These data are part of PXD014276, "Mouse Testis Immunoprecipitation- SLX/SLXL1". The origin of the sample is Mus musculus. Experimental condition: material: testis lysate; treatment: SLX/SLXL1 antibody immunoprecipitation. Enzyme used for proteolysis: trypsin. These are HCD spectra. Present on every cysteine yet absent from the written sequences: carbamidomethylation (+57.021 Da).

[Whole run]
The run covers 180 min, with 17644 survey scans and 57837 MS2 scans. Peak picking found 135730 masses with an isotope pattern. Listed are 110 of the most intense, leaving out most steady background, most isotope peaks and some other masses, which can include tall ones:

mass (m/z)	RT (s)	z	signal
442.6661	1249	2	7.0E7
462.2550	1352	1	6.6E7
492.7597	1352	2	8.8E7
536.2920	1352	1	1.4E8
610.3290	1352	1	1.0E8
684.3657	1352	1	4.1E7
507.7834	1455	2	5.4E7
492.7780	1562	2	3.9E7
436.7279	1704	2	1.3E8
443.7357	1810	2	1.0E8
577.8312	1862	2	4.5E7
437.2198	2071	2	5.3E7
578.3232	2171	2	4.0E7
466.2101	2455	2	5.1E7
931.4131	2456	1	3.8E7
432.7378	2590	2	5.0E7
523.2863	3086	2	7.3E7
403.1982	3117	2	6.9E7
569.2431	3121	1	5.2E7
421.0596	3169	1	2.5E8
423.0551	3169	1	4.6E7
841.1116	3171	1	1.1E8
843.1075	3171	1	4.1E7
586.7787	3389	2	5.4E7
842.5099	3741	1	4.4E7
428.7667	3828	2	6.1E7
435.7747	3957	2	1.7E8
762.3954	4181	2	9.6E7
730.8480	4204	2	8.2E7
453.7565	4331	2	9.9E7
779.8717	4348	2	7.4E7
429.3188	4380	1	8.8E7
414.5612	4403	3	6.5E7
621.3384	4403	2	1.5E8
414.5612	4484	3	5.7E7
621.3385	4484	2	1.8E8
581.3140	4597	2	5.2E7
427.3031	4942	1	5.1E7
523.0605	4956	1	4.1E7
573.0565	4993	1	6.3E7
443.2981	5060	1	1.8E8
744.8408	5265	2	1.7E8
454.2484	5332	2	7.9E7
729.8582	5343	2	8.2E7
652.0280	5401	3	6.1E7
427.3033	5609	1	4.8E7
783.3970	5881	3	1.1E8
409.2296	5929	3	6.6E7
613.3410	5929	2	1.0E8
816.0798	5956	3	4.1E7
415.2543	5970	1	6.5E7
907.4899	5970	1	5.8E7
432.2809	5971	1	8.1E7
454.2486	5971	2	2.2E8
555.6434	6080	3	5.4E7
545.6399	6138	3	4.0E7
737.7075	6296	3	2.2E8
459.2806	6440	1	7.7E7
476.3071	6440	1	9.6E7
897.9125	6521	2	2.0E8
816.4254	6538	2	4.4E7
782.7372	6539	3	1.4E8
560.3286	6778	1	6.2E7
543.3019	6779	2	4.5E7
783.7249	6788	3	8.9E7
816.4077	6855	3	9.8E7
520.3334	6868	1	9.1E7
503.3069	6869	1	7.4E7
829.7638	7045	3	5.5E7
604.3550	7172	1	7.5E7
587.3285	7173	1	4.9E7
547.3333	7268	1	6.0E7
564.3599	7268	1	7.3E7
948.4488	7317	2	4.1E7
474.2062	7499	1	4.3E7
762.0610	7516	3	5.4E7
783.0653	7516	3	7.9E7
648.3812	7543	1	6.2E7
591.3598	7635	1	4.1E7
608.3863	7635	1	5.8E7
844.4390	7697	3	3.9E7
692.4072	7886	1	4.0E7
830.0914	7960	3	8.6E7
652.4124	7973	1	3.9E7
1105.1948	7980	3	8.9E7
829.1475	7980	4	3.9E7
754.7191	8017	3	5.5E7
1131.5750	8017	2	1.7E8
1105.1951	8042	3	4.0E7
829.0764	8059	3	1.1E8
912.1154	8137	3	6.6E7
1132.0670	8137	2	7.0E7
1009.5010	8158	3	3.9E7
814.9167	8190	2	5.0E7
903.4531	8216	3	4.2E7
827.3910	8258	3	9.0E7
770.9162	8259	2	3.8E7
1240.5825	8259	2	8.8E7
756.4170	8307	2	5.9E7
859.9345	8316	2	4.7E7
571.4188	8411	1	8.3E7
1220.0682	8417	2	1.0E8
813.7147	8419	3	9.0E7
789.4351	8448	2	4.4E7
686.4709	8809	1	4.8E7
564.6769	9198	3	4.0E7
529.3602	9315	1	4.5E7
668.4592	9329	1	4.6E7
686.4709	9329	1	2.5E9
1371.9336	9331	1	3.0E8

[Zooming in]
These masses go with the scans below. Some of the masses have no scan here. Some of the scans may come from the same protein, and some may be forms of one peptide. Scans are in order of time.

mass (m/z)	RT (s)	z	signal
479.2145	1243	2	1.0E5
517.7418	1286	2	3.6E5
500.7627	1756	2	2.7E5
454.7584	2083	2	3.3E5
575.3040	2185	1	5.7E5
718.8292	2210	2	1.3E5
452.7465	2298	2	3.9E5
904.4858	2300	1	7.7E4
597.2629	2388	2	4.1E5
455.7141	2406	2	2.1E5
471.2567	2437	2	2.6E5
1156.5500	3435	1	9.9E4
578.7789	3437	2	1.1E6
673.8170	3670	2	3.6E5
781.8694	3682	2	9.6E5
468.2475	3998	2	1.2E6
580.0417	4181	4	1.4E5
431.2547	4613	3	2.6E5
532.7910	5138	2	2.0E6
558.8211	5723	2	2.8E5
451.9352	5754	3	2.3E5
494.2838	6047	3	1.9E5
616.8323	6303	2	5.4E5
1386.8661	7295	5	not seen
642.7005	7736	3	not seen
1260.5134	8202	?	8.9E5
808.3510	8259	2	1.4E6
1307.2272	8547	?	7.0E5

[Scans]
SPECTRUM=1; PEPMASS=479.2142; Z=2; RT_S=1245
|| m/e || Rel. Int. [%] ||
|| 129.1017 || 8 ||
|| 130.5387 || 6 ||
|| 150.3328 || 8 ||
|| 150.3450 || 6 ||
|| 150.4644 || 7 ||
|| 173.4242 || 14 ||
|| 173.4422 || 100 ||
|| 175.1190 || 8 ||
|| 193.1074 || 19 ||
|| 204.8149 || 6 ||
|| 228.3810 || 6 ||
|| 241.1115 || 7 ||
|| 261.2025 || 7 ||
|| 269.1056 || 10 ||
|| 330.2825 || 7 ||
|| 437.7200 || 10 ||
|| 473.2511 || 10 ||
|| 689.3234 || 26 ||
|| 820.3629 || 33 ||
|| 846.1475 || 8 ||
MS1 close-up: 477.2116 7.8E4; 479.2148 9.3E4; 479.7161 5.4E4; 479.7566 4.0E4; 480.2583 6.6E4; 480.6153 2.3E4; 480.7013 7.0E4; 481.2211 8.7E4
Marked peaks:
y(1): 175.1190
y(4): 473.2511
y(6): 689.3234
y(7): 820.3629
b(2): 269.1056
a(2): 241.1115
Call: HMSESPNR
Assignment confidence: 99%
Source protein: Peptidyl-prolyl cis-trans isomerase G (Ppig, A2AR02)

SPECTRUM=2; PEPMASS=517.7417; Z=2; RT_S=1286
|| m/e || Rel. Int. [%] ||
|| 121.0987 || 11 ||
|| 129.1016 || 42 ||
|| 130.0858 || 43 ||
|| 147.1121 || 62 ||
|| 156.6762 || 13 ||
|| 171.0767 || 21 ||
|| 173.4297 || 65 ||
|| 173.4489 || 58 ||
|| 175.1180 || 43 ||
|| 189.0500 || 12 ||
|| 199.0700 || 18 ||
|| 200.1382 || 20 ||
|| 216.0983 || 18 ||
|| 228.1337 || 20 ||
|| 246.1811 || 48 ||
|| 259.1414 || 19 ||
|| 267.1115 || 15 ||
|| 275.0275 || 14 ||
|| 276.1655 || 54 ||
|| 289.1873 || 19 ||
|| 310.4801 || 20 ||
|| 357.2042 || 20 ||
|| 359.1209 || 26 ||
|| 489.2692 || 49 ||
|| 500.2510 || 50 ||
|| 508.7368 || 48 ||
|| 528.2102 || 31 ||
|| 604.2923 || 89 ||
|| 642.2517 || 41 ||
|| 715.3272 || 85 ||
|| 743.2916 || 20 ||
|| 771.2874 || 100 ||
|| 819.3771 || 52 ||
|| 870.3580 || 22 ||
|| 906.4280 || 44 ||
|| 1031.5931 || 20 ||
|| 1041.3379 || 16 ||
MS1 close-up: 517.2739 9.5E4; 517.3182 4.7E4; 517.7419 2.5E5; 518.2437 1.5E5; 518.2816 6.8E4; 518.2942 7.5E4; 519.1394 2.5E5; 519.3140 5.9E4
Marked peaks:
y(1): 147.1121
y(2): 246.1811
y(4): 489.2692
y(5): 604.2923
y(7): 819.3771
y(8): 906.4280
b(2): 216.0983
y(1)-H2O: 129.1016
y(1)-NH3: 130.0858
y(6)-NH3: 715.3272
b(2)-NH3: 199.0700
b(5)-H2O: 528.2102
b(6)-H2O: 642.2517
b(7)-H2O: 771.2874
b(8)-H2O: 870.3580
parent-H2O^2: 508.7368
int(DNE): 359.1209
Call: QSSQDNEVK
Assignment confidence: 99%
Source protein: Peptidyl-prolyl cis-trans isomerase G (Ppig, A2AR02)

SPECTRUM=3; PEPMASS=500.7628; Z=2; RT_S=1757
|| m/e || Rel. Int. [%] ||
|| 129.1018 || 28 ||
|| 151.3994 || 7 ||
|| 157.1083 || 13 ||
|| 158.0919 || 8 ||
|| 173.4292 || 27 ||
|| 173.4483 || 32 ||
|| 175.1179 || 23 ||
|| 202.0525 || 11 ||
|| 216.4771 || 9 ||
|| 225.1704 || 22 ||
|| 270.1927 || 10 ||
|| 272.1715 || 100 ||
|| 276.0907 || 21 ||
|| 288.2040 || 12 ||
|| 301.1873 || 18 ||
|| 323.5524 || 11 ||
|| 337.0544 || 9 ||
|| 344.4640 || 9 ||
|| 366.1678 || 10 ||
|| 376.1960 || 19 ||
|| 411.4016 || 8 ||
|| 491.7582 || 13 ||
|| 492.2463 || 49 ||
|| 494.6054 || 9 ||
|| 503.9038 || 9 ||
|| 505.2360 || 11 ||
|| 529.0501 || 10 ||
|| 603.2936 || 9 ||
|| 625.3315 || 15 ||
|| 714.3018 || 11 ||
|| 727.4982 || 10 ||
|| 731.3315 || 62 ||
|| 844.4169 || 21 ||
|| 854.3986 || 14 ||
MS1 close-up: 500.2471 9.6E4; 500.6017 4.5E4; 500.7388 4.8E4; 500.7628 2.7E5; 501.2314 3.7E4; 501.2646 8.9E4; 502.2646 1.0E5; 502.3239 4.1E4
Marked peaks:
y(1): 175.1179
y(4): 376.1960
y(5): 505.2360
y(7): 731.3315
y(7)^2: 366.1678
y(8): 844.4169
b(2): 270.1927
b(5): 625.3315
y(1)-H2O: 157.1083
y(1)-NH3: 158.0919
y(7)-NH3: 714.3018
parent-H2O^2: 491.7582
parent-NH3^2: 492.2463
Call: RLPEESGGR
Assignment confidence: 99%
Source protein: RNA-binding protein 15 (Rbm15, Q0VBL3)

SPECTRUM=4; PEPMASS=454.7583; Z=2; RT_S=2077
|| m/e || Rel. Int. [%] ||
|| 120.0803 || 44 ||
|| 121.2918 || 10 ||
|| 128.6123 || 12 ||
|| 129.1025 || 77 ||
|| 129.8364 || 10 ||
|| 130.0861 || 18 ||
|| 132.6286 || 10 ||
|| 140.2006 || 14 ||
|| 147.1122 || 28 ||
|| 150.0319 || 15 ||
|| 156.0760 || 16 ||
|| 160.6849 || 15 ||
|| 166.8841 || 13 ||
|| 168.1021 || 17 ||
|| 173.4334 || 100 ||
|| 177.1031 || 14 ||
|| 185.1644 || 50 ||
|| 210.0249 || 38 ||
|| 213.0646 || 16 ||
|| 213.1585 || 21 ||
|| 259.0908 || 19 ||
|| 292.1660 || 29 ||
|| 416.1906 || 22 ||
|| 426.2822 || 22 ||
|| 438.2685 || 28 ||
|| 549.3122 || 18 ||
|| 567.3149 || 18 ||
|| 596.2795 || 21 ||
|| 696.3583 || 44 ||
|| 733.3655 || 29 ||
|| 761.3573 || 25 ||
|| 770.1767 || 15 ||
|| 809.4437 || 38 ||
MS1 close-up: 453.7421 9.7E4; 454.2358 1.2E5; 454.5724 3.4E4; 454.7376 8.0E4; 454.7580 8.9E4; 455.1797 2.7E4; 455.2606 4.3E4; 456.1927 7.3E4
Marked peaks:
y(1): 147.1122
y(3): 438.2685
y(4): 567.3149
y(5): 696.3583
y(6): 809.4437
b(2): 213.1585
y(1)-H2O: 129.1025
y(1)-NH3: 130.0861
y(4)-H2O: 549.3122
a(2): 185.1644
Call: VLEEYKK
Assignment confidence: 99%
Source protein: E3 ubiquitin-protein ligase CCNB1IP1 (Ccnb1ip1, D3Z3K2)

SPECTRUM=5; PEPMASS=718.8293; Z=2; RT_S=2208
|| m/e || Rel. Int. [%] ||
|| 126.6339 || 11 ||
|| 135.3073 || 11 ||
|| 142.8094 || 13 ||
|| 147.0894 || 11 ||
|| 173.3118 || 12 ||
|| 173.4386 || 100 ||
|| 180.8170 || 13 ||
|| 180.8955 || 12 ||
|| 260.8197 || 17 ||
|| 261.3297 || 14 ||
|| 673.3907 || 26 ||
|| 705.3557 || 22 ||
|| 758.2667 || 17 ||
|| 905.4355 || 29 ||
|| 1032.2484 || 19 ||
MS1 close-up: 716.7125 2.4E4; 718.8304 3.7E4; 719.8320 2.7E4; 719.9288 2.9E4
Marked peaks:
y(6): 705.3557
y(8): 905.4355
Call: LDESSAEEADKSR
Assignment confidence: 60%
Source protein: a variant or close relative of THO complex subunit 2 (Thoc2, B1AZI6), if the peptide is right

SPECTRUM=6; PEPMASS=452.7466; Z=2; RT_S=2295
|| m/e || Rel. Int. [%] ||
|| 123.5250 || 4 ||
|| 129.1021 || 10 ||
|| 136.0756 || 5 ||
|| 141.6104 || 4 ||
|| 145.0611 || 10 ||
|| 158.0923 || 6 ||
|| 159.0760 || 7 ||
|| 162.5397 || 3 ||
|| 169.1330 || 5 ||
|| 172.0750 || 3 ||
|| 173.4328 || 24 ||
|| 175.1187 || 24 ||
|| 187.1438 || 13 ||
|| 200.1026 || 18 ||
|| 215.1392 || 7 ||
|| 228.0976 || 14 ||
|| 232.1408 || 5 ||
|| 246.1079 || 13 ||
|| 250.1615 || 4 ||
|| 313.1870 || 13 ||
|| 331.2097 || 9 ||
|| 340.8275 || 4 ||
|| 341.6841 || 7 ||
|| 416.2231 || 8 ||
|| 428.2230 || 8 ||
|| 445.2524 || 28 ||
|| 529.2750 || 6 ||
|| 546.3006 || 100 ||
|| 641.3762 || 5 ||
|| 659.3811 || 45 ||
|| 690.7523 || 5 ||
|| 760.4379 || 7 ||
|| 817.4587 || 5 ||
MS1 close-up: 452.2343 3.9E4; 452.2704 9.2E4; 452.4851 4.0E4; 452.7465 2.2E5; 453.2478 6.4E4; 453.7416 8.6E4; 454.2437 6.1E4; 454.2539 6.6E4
Marked peaks:
y(1): 175.1187
y(5): 546.3006
y(6): 659.3811
y(8): 817.4587
b(2): 159.0760
b(3): 246.1079
y(1)-NH3: 158.0923
y(5)-NH3: 529.2750
y(6)-H2O: 641.3762
b(3)-H2O: 228.0976
Call: SASLDGAKR
Assignment confidence: 99%
Source protein: Dual specificity protein phosphatase 1 (Dusp1, P28563)

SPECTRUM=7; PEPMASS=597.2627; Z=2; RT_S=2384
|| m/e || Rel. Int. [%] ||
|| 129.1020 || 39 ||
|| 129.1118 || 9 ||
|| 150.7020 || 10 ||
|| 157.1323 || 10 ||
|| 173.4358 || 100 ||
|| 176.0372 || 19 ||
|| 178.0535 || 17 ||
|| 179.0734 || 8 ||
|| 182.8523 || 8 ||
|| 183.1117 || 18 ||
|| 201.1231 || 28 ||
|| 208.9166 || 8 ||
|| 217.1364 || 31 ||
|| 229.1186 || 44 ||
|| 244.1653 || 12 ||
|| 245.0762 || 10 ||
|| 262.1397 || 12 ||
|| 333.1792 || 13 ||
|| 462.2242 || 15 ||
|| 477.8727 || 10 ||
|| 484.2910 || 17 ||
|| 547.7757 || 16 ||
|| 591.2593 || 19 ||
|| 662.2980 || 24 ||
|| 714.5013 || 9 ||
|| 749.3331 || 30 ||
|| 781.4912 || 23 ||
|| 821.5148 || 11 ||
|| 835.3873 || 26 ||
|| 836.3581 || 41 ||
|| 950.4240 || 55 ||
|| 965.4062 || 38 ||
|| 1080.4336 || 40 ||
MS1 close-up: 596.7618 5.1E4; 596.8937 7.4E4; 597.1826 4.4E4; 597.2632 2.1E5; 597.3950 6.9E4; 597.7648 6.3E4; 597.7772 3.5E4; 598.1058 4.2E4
Marked peaks:
y(2): 262.1397
y(3): 333.1792
y(4): 462.2242
y(5): 591.2593
y(6): 662.2980
y(7): 749.3331
y(8): 836.3581
y(9): 965.4062
y(10): 1080.4336
b(2): 229.1186
y(1)-H2O: 129.1020
a(2): 201.1231
Call: LDESSAEEADK
Assignment confidence: 99%
Source protein: a variant or close relative of THO complex subunit 2 (Thoc2, B1AZI6)

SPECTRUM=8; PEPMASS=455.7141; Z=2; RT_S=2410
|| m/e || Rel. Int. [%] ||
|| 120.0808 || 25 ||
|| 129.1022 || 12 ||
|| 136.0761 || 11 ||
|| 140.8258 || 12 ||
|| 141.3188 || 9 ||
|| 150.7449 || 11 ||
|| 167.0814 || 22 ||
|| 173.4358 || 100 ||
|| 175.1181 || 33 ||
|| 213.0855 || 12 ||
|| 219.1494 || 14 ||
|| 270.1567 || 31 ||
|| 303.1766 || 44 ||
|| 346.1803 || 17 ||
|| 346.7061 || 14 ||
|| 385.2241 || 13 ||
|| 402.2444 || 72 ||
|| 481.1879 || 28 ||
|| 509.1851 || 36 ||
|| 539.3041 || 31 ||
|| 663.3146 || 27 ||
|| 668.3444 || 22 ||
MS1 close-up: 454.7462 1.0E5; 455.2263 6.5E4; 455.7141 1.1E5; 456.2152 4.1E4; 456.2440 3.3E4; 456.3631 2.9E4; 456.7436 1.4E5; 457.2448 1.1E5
Marked peaks:
y(1): 175.1181
y(2): 303.1766
y(3): 402.2444
y(4): 539.3041
y(4)^2: 270.1567
y(5): 668.3444
b(4): 509.1851
a(4): 481.1879
Call: (-17.03)-QMEHVQR
Assignment confidence: 99%
Source protein: THO complex subunit 2 (Thoc2, B1AZI6)

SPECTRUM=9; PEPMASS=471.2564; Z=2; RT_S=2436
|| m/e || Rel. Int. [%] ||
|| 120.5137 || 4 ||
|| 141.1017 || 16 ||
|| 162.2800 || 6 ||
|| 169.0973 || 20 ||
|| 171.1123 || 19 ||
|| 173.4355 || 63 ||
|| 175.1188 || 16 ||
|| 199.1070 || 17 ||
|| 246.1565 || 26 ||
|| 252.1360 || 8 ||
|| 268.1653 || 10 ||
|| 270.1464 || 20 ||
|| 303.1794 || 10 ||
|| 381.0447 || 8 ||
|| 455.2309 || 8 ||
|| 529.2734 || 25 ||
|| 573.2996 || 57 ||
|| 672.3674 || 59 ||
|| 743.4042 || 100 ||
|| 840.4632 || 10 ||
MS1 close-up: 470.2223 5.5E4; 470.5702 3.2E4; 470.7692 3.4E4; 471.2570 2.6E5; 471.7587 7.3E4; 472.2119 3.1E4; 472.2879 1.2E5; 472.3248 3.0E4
Marked peaks:
y(1): 175.1188
y(2): 246.1565
y(5): 573.2996
y(6): 672.3674
y(7): 743.4042
y(8): 840.4632
b(2): 199.1070
b(3): 270.1464
b(3)-H2O: 252.1360
a(2): 171.1123
int(PA-CO): 141.1017
int(PA): 169.0973
int(PAV): 268.1653
Call: TPAVTPEAR
Assignment confidence: 99%
Source protein: a variant or close relative of THO complex subunit 2 (Thoc2, B1AZI6)

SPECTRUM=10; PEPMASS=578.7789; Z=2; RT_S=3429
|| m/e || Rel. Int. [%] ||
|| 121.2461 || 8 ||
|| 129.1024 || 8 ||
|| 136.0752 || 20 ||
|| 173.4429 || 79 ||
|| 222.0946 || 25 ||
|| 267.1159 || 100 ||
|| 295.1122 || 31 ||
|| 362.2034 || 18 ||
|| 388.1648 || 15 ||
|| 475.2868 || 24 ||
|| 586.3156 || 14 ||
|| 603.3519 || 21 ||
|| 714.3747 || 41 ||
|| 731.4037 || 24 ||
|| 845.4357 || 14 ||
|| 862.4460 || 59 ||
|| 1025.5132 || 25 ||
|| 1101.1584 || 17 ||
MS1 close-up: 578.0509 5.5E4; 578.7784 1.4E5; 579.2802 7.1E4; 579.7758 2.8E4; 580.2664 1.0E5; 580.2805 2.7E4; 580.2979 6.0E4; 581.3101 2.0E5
Marked peaks:
y(3): 362.2034
y(4): 475.2868
y(5): 603.3519
y(6): 731.4037
y(7): 862.4460
y(8): 1025.5132
b(2): 295.1122
y(1)-H2O: 129.1024
y(5)-NH3: 586.3156
y(6)-NH3: 714.3747
a(2): 267.1159
int(MQQ): 388.1648
imm(Y): 136.0752
Call: MYMQQIQSK
Assignment confidence: 99%
Source protein: E3 ubiquitin-protein ligase CCNB1IP1 (Ccnb1ip1, D3Z3K2)

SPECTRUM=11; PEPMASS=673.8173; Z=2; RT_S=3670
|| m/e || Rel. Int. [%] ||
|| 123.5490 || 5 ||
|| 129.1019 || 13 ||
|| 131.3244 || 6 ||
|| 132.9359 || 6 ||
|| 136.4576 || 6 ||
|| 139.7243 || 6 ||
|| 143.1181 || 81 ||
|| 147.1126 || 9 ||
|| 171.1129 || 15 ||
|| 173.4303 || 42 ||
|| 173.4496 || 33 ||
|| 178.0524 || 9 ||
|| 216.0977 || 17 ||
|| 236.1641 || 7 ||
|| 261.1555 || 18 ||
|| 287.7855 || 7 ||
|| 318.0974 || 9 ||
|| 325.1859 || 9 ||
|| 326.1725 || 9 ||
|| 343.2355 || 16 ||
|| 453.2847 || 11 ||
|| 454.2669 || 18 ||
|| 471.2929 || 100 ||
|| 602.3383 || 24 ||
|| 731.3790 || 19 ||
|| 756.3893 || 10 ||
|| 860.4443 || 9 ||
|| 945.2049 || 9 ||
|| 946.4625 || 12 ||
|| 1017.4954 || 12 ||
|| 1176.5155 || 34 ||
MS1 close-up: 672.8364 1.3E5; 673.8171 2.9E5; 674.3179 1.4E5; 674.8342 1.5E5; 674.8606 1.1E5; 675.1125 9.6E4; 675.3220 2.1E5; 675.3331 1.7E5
Marked peaks:
y(1): 147.1126
y(2): 261.1555
y(4): 471.2929
y(5): 602.3383
y(6): 731.3790
y(8): 946.4625
y(10): 1176.5155
b(2): 171.1129
y(1)-H2O: 129.1019
y(4)-H2O: 453.2847
y(4)-NH3: 454.2669
a(2): 143.1181
int(SQ): 216.0977
int(PLN): 325.1859
Call: AVDDSQEMPLNK
Assignment confidence: 99%
Source protein: a variant or close relative of THO complex subunit 2 (Thoc2, B1AZI6)

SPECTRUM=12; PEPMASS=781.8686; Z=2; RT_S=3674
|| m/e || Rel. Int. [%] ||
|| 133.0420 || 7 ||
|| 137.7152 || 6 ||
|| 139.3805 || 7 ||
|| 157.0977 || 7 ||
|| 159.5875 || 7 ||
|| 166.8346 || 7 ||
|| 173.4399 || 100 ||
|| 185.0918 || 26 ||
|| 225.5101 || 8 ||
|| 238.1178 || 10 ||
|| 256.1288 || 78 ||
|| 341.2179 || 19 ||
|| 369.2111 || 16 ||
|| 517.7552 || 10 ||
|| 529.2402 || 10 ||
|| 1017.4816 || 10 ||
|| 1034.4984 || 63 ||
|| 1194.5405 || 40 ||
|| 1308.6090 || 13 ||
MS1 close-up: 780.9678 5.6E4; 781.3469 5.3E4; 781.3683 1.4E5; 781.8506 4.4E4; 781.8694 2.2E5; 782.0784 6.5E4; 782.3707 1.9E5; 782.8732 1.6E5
Marked peaks:
y(10): 1034.4984
y(10)^2: 517.7552
y(11): 1194.5405
b(2): 185.0918
b(3): 256.1288
b(4): 369.2111
b(5): 529.2402
y(10)-NH3: 1017.4816
b(3)-H2O: 238.1178
a(2): 157.0977
a(4): 341.2179
imm(C(cam)): 133.0420
Call: SPAICPACNSTLSGK
Assignment confidence: 90%
Source protein: E3 ubiquitin-protein ligase CCNB1IP1 (Ccnb1ip1, D3Z3K2)

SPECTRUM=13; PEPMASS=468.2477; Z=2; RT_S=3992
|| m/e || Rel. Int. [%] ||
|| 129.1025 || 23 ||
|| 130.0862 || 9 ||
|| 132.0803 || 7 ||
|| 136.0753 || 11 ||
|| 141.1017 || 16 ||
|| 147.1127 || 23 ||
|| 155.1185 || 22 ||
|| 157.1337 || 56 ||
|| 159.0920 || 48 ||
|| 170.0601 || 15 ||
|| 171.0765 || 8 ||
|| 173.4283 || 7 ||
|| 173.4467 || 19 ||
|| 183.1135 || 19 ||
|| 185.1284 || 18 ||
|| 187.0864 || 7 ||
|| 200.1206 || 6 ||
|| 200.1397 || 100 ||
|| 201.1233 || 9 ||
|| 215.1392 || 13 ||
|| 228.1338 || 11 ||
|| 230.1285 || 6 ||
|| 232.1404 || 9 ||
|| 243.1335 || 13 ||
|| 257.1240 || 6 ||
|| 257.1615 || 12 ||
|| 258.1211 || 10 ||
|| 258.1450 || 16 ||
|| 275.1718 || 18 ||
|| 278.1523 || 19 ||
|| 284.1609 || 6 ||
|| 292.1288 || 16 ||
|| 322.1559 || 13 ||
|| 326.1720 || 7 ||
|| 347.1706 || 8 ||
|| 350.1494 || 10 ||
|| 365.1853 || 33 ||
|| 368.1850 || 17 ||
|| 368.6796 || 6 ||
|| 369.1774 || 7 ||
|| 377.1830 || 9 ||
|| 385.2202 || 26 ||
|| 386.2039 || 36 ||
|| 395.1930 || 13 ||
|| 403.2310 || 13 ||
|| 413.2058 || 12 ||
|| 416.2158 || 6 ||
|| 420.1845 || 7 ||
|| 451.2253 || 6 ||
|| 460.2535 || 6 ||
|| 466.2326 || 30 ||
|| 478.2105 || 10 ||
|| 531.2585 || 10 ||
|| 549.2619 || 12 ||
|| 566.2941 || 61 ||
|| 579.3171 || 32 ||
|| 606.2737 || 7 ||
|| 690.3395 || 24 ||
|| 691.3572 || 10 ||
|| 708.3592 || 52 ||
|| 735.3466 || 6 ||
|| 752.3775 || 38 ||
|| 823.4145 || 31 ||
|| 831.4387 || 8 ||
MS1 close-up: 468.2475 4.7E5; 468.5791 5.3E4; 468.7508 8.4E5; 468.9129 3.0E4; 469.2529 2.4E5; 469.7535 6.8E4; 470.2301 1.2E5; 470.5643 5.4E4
Marked peaks:
y(1): 147.1127
y(2): 278.1523
y(3): 365.1853
y(4): 466.2326
y(5): 579.3171
y(6): 708.3592
b(2): 228.1338
y(1)-H2O: 129.1025
y(1)-NH3: 130.0862
y(3)-H2O: 347.1706
a(2): 200.1397
Call: NIELTSMK
Assignment confidence: 99%
Source protein: E3 ubiquitin-protein ligase CCNB1IP1 (Ccnb1ip1, D3Z3K2)

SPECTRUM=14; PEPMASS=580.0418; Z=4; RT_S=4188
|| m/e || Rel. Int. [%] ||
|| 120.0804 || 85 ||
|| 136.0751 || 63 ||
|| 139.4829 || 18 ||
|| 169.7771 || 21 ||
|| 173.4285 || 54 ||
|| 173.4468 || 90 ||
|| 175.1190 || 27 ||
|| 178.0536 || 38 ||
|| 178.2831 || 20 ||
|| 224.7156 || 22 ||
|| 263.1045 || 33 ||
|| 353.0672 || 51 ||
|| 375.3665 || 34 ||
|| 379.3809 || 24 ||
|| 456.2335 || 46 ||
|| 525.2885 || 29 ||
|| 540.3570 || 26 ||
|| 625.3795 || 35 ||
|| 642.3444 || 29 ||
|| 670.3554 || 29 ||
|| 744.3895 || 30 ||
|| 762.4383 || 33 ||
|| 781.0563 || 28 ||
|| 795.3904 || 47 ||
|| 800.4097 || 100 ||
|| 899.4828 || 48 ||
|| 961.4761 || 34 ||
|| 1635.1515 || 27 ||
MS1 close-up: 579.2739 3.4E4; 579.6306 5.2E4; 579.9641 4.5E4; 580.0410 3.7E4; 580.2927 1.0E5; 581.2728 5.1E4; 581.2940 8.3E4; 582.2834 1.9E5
Marked peaks:
y(1): 175.1190
y(4): 456.2335
y(6): 642.3444
y(8): 800.4097
y(9): 899.4828
b(9): 961.4761
y(14)-NH3^2: 670.3554
imm(Y): 136.0751
Call: SPLDKDAYAPSSSVVGTSVGSHR
Assignment confidence: 90%
Source protein: RNA-binding protein 15 (Rbm15, Q0VBL3)

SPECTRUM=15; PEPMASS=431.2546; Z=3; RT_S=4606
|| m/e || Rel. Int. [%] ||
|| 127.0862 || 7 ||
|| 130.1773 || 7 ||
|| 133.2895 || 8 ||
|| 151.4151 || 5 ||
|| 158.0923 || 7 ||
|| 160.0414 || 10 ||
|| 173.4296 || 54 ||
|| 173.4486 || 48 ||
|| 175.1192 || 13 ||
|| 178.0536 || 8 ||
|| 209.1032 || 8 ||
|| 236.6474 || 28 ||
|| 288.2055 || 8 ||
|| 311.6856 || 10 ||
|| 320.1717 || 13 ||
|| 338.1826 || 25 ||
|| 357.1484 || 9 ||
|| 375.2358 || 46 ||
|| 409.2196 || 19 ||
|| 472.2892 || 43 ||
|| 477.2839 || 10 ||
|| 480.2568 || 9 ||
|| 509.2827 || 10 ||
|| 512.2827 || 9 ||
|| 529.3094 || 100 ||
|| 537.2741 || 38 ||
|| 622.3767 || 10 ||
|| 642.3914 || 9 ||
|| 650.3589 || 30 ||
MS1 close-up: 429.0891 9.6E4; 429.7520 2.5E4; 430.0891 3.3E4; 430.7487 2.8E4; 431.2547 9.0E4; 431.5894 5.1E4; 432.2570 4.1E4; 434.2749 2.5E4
Marked peaks:
y(1): 175.1192
y(2): 288.2055
y(3): 375.2358
y(4): 472.2892
y(4)^2: 236.6474
y(5): 529.3094
y(6): 642.3914
b(3): 338.1826
b(4): 409.2196
b(5): 480.2568
b(6): 537.2741
b(7): 650.3589
y(1)-NH3: 158.0923
y(5)-NH3: 512.2827
b(3)-H2O: 320.1717
a(6): 509.2827
int(HA): 209.1032
Call: SLHAAGLLGPSLR
Assignment confidence: 99%
Source protein: Espin (Espn, Q9ET47)

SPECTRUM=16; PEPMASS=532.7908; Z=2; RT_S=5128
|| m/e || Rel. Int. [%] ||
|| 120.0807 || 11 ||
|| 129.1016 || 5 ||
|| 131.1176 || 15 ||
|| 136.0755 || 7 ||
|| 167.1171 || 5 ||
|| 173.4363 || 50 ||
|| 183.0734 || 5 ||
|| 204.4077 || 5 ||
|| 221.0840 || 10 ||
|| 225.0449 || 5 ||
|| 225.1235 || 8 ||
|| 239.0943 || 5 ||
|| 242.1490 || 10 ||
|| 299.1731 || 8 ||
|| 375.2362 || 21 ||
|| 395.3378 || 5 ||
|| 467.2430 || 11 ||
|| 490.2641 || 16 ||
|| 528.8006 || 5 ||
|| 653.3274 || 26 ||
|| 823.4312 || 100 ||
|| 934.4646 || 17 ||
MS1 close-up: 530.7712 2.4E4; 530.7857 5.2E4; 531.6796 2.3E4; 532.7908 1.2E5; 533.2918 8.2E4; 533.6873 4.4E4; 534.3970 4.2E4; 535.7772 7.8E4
Marked peaks:
y(3): 375.2362
y(4): 490.2641
y(5): 653.3274
y(7): 823.4312
b(2): 242.1490
b(3): 299.1731
y(8)-NH3: 934.4646
y(8)-H2O^2: 467.2430
b(2)-NH3: 225.1235
imm(Y): 136.0755
Call: LQGLYDSLR
Assignment confidence: 99%
Source protein: E3 ubiquitin-protein ligase CCNB1IP1 (Ccnb1ip1, D3Z3K2)

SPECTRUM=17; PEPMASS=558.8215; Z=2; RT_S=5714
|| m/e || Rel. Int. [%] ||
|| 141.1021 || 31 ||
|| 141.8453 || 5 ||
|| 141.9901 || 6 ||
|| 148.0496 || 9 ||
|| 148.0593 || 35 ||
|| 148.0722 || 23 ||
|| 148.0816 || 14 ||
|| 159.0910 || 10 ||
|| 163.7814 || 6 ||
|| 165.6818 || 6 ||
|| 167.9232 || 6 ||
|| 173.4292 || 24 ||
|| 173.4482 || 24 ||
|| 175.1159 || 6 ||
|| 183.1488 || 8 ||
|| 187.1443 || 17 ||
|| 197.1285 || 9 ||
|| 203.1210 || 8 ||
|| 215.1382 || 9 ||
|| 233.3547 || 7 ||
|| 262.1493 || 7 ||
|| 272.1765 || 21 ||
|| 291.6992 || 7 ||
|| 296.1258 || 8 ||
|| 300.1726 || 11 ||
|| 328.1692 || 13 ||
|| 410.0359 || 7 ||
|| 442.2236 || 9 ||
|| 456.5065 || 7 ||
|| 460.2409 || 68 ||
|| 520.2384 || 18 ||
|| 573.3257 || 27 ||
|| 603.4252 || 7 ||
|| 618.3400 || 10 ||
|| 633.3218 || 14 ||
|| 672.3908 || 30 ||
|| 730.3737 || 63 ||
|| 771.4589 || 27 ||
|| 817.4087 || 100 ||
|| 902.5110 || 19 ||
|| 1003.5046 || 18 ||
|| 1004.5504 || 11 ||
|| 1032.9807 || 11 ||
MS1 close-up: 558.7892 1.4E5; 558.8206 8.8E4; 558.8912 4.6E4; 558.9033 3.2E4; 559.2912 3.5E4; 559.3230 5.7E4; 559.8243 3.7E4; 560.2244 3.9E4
Marked peaks:
y(4): 460.2409
y(5): 573.3257
y(6): 672.3908
y(7): 771.4589
y(8): 902.5110
b(2): 215.1382
y(4)-H2O: 442.2236
b(2)-H2O: 197.1285
b(3)-H2O: 328.1692
a(2): 187.1443
Call: LTMVVLPSEK
Assignment confidence: 95%
Source protein: a variant or close relative of THO complex subunit 2 (Thoc2, B1AZI6)
Apparently also in the isolation window: IWSPLEESR/2 at m/z 558.79, with y(2) 262.1493, b(2) 300.1726, y(4) 520.2384, y(5) 633.3218, y(6) 730.3737, y(7) 817.4087

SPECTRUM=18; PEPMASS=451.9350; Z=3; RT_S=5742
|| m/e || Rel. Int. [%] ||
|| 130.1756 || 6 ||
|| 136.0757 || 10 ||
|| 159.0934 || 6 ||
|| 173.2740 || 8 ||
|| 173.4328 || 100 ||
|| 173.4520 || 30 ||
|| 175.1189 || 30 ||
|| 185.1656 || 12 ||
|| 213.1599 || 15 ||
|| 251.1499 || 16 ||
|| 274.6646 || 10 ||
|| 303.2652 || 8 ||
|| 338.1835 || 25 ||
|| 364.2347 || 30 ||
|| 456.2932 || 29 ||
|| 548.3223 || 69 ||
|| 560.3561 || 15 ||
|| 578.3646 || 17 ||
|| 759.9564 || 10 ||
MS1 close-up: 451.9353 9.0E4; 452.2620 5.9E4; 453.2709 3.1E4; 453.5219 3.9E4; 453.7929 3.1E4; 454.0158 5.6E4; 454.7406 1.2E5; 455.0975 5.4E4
Marked peaks:
y(1): 175.1189
y(2): 338.1835
y(4): 548.3223
y(4)^2: 274.6646
b(3): 364.2347
b(5): 578.3646
b(5)-H2O: 560.3561
int(IH): 251.1499
imm(Y): 136.0757
Call: LIHITVEPLYR
Assignment confidence: 99%
Source protein: THO complex subunit 2 (Thoc2, B1AZI6)

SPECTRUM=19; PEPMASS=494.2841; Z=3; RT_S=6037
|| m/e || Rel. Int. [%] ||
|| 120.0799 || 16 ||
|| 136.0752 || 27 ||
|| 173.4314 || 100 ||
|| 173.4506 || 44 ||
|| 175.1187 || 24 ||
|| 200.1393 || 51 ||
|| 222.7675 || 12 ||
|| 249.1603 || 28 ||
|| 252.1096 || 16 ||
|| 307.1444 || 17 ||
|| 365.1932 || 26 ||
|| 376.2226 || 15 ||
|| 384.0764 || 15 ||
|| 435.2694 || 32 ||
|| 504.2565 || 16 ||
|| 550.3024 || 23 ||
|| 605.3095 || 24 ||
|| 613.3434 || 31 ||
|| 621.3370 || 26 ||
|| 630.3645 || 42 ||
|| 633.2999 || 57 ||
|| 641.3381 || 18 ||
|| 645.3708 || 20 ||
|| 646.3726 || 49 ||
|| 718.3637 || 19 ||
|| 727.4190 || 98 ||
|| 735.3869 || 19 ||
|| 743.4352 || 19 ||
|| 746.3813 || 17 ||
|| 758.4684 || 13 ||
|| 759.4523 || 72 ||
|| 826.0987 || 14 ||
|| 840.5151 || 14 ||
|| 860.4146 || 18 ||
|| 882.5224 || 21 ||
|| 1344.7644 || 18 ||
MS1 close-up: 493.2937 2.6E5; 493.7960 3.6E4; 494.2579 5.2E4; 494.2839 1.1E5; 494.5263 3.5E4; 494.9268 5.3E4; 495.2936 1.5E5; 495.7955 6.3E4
Marked peaks:
y(2): 307.1444
y(5): 630.3645
y(6): 727.4190
y(7): 840.5151
b(5): 641.3381
y(5)-NH3: 613.3434
a(2): 249.1603
int(INH): 365.1932
imm(Y): 136.0752
Call: LYINHIPPLLCK
Assignment confidence: 75%
Source protein: a variant or close relative of THO complex subunit 2 (Thoc2, B1AZI6), if the peptide is right
Apparently also in the isolation window: ARFEELNADLFR/3 at m/z 494.26, with y(1) 175.1187, y(3) 435.2694, b(4) 504.2565, y(4) 550.3024, y(5) 621.3370, b(5) 633.2999, b(6) 746.3813

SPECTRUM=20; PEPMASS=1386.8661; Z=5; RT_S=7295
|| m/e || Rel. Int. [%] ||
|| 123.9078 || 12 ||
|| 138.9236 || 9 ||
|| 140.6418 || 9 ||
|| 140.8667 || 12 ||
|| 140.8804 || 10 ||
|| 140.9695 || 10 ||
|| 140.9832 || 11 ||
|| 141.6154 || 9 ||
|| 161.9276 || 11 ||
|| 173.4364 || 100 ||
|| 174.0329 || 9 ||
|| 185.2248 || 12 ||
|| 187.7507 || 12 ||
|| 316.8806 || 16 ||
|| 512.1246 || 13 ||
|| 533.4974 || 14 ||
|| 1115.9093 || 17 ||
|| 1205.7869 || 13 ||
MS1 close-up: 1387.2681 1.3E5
Marked peaks: -
Call: no confident match

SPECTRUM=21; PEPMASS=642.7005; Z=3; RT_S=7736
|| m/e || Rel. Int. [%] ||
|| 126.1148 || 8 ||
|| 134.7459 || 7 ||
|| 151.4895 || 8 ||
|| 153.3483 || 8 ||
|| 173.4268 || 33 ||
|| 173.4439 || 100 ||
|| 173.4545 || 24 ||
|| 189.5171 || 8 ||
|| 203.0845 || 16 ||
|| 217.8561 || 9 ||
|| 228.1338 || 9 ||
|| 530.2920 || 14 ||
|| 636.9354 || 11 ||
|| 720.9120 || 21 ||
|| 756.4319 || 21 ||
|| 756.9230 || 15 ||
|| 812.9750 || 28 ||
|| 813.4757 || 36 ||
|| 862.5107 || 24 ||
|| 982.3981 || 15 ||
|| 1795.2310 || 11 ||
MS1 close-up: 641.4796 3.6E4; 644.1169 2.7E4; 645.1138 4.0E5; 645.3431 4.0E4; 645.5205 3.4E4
Marked peaks:
y(13)^2: 720.9120
y(14)^2: 756.4319
y(15)^2: 812.9750
y(16)^2: 862.5107
b(2): 203.0845
y(15)^2+i: 813.4757
Call: AMVLAGLRPEVVLDISSR
Assignment confidence: 60%
Source protein: E3 ubiquitin-protein ligase CCNB1IP1 (Ccnb1ip1, D3Z3K2), if the peptide is right

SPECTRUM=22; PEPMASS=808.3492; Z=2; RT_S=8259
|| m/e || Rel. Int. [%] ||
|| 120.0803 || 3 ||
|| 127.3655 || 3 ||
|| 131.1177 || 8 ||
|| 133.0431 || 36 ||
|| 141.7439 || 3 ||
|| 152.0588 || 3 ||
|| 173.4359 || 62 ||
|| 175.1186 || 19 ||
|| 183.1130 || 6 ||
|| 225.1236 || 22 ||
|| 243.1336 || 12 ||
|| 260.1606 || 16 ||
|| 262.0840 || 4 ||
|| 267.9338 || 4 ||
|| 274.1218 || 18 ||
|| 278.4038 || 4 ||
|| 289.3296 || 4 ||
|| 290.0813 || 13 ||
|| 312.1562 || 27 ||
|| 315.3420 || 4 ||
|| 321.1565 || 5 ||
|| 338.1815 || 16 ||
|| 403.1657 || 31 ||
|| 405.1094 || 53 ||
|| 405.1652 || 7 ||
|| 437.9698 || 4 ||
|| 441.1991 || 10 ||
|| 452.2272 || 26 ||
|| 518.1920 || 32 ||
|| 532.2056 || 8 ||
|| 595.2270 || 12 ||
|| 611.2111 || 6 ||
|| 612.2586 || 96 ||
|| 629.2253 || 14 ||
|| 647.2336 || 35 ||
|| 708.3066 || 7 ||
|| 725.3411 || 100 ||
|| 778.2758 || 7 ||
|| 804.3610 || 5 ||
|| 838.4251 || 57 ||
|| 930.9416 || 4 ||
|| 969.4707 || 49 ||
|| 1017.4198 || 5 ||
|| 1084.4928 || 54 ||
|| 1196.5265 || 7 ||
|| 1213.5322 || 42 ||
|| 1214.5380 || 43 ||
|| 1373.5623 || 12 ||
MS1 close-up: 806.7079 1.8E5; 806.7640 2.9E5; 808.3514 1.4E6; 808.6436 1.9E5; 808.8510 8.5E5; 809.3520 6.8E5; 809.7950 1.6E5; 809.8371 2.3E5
Marked peaks:
y(1): 175.1186
y(2): 338.1815
y(3): 452.2272
y(4): 612.2586
y(5): 725.3411
y(6): 838.4251
y(7): 969.4707
y(8): 1084.4928
y(9): 1213.5322
y(10): 1373.5623
b(2): 243.1336
b(3): 403.1657
b(4): 532.2056
b(5): 647.2336
b(6): 778.2758
y(2)-NH3: 321.1565
y(4)-NH3: 595.2270
y(5)-NH3: 708.3066
y(9)-NH3: 1196.5265
b(2)-H2O: 225.1236
b(5)-H2O: 629.2253
int(CE-CO): 262.0840
int(LC): 274.1218
int(CE): 290.0813
int(CED): 405.1094
int(LCED): 518.1920
imm(C(cam)): 133.0431
y(9)+i: 1214.5380
Call: (+42.01)-SLCEDMLLCNYR
Assignment confidence: 99%
Source protein: E3 ubiquitin-protein ligase CCNB1IP1 (Ccnb1ip1, D3Z3K2)

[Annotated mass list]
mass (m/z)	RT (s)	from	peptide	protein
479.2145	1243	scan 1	HMSESPNR	Ppig
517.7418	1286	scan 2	QSSQDNEVK	Ppig
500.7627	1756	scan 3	RLPEESGGR	Rbm15
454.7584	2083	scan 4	VLEEYKK	Ccnb1ip1
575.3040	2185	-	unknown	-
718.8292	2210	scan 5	LDESSAEEADKSR (uncertain)	a variant or close relative of Thoc2, if the peptide is right
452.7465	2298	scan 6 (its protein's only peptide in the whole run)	SASLDGAKR	Dusp1 (rests on one peptide)
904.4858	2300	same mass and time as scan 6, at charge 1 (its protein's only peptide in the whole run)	SASLDGAKR	Dusp1 (rests on one peptide)
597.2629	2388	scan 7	LDESSAEEADK	a variant or close relative of Thoc2
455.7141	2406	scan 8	(-17.03)-QMEHVQR	Thoc2
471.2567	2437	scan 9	TPAVTPEAR	a variant or close relative of Thoc2
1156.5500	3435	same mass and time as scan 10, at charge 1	MYMQQIQSK	Ccnb1ip1
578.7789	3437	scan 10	MYMQQIQSK	Ccnb1ip1
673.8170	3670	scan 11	AVDDSQEMPLNK	a variant or close relative of Thoc2
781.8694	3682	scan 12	SPAICPACNSTLSGK	Ccnb1ip1
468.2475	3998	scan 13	NIELTSMK	Ccnb1ip1
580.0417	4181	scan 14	SPLDKDAYAPSSSVVGTSVGSHR	Rbm15
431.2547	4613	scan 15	SLHAAGLLGPSLR	Espn
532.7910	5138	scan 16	LQGLYDSLR	Ccnb1ip1
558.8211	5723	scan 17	LTMVVLPSEK	a variant or close relative of Thoc2
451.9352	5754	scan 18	LIHITVEPLYR	Thoc2
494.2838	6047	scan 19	LYINHIPPLLCK (uncertain)	a variant or close relative of Thoc2, if the peptide is right
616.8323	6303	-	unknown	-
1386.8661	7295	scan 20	unknown	-
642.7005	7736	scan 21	AMVLAGLRPEVVLDISSR (uncertain)	Ccnb1ip1, if the peptide is right
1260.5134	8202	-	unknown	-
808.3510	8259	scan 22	(+42.01)-SLCEDMLLCNYR	Ccnb1ip1
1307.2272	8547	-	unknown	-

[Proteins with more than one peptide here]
- Scans 1 and 2: 2 peptides of Peptidyl-prolyl cis-trans isomerase G (Ppig, A2AR02). These scans cover residues 409-416 and 692-700 of its 752 residues.
- Scans 3 and 14: 2 peptides of RNA-binding protein 15 (Rbm15, Q0VBL3). These scans cover residues 258-280 and 642-650 of its 962 residues.
- Scans 4, 10, 12, 13, 16 and 22: 6 peptides of E3 ubiquitin-protein ligase CCNB1IP1 (Ccnb1ip1, D3Z3K2). These scans cover residues 2-13, 44-58, 124-140, 149-155 and 174-182 of its 276 residues. Scan 21 may belong here too.
- Scans 7, 8, 9, 11, 17 and 18: 6 peptides of THO complex subunit 2 (Thoc2, B1AZI6) or of its close relatives. Scans 5 and 19 may belong here too.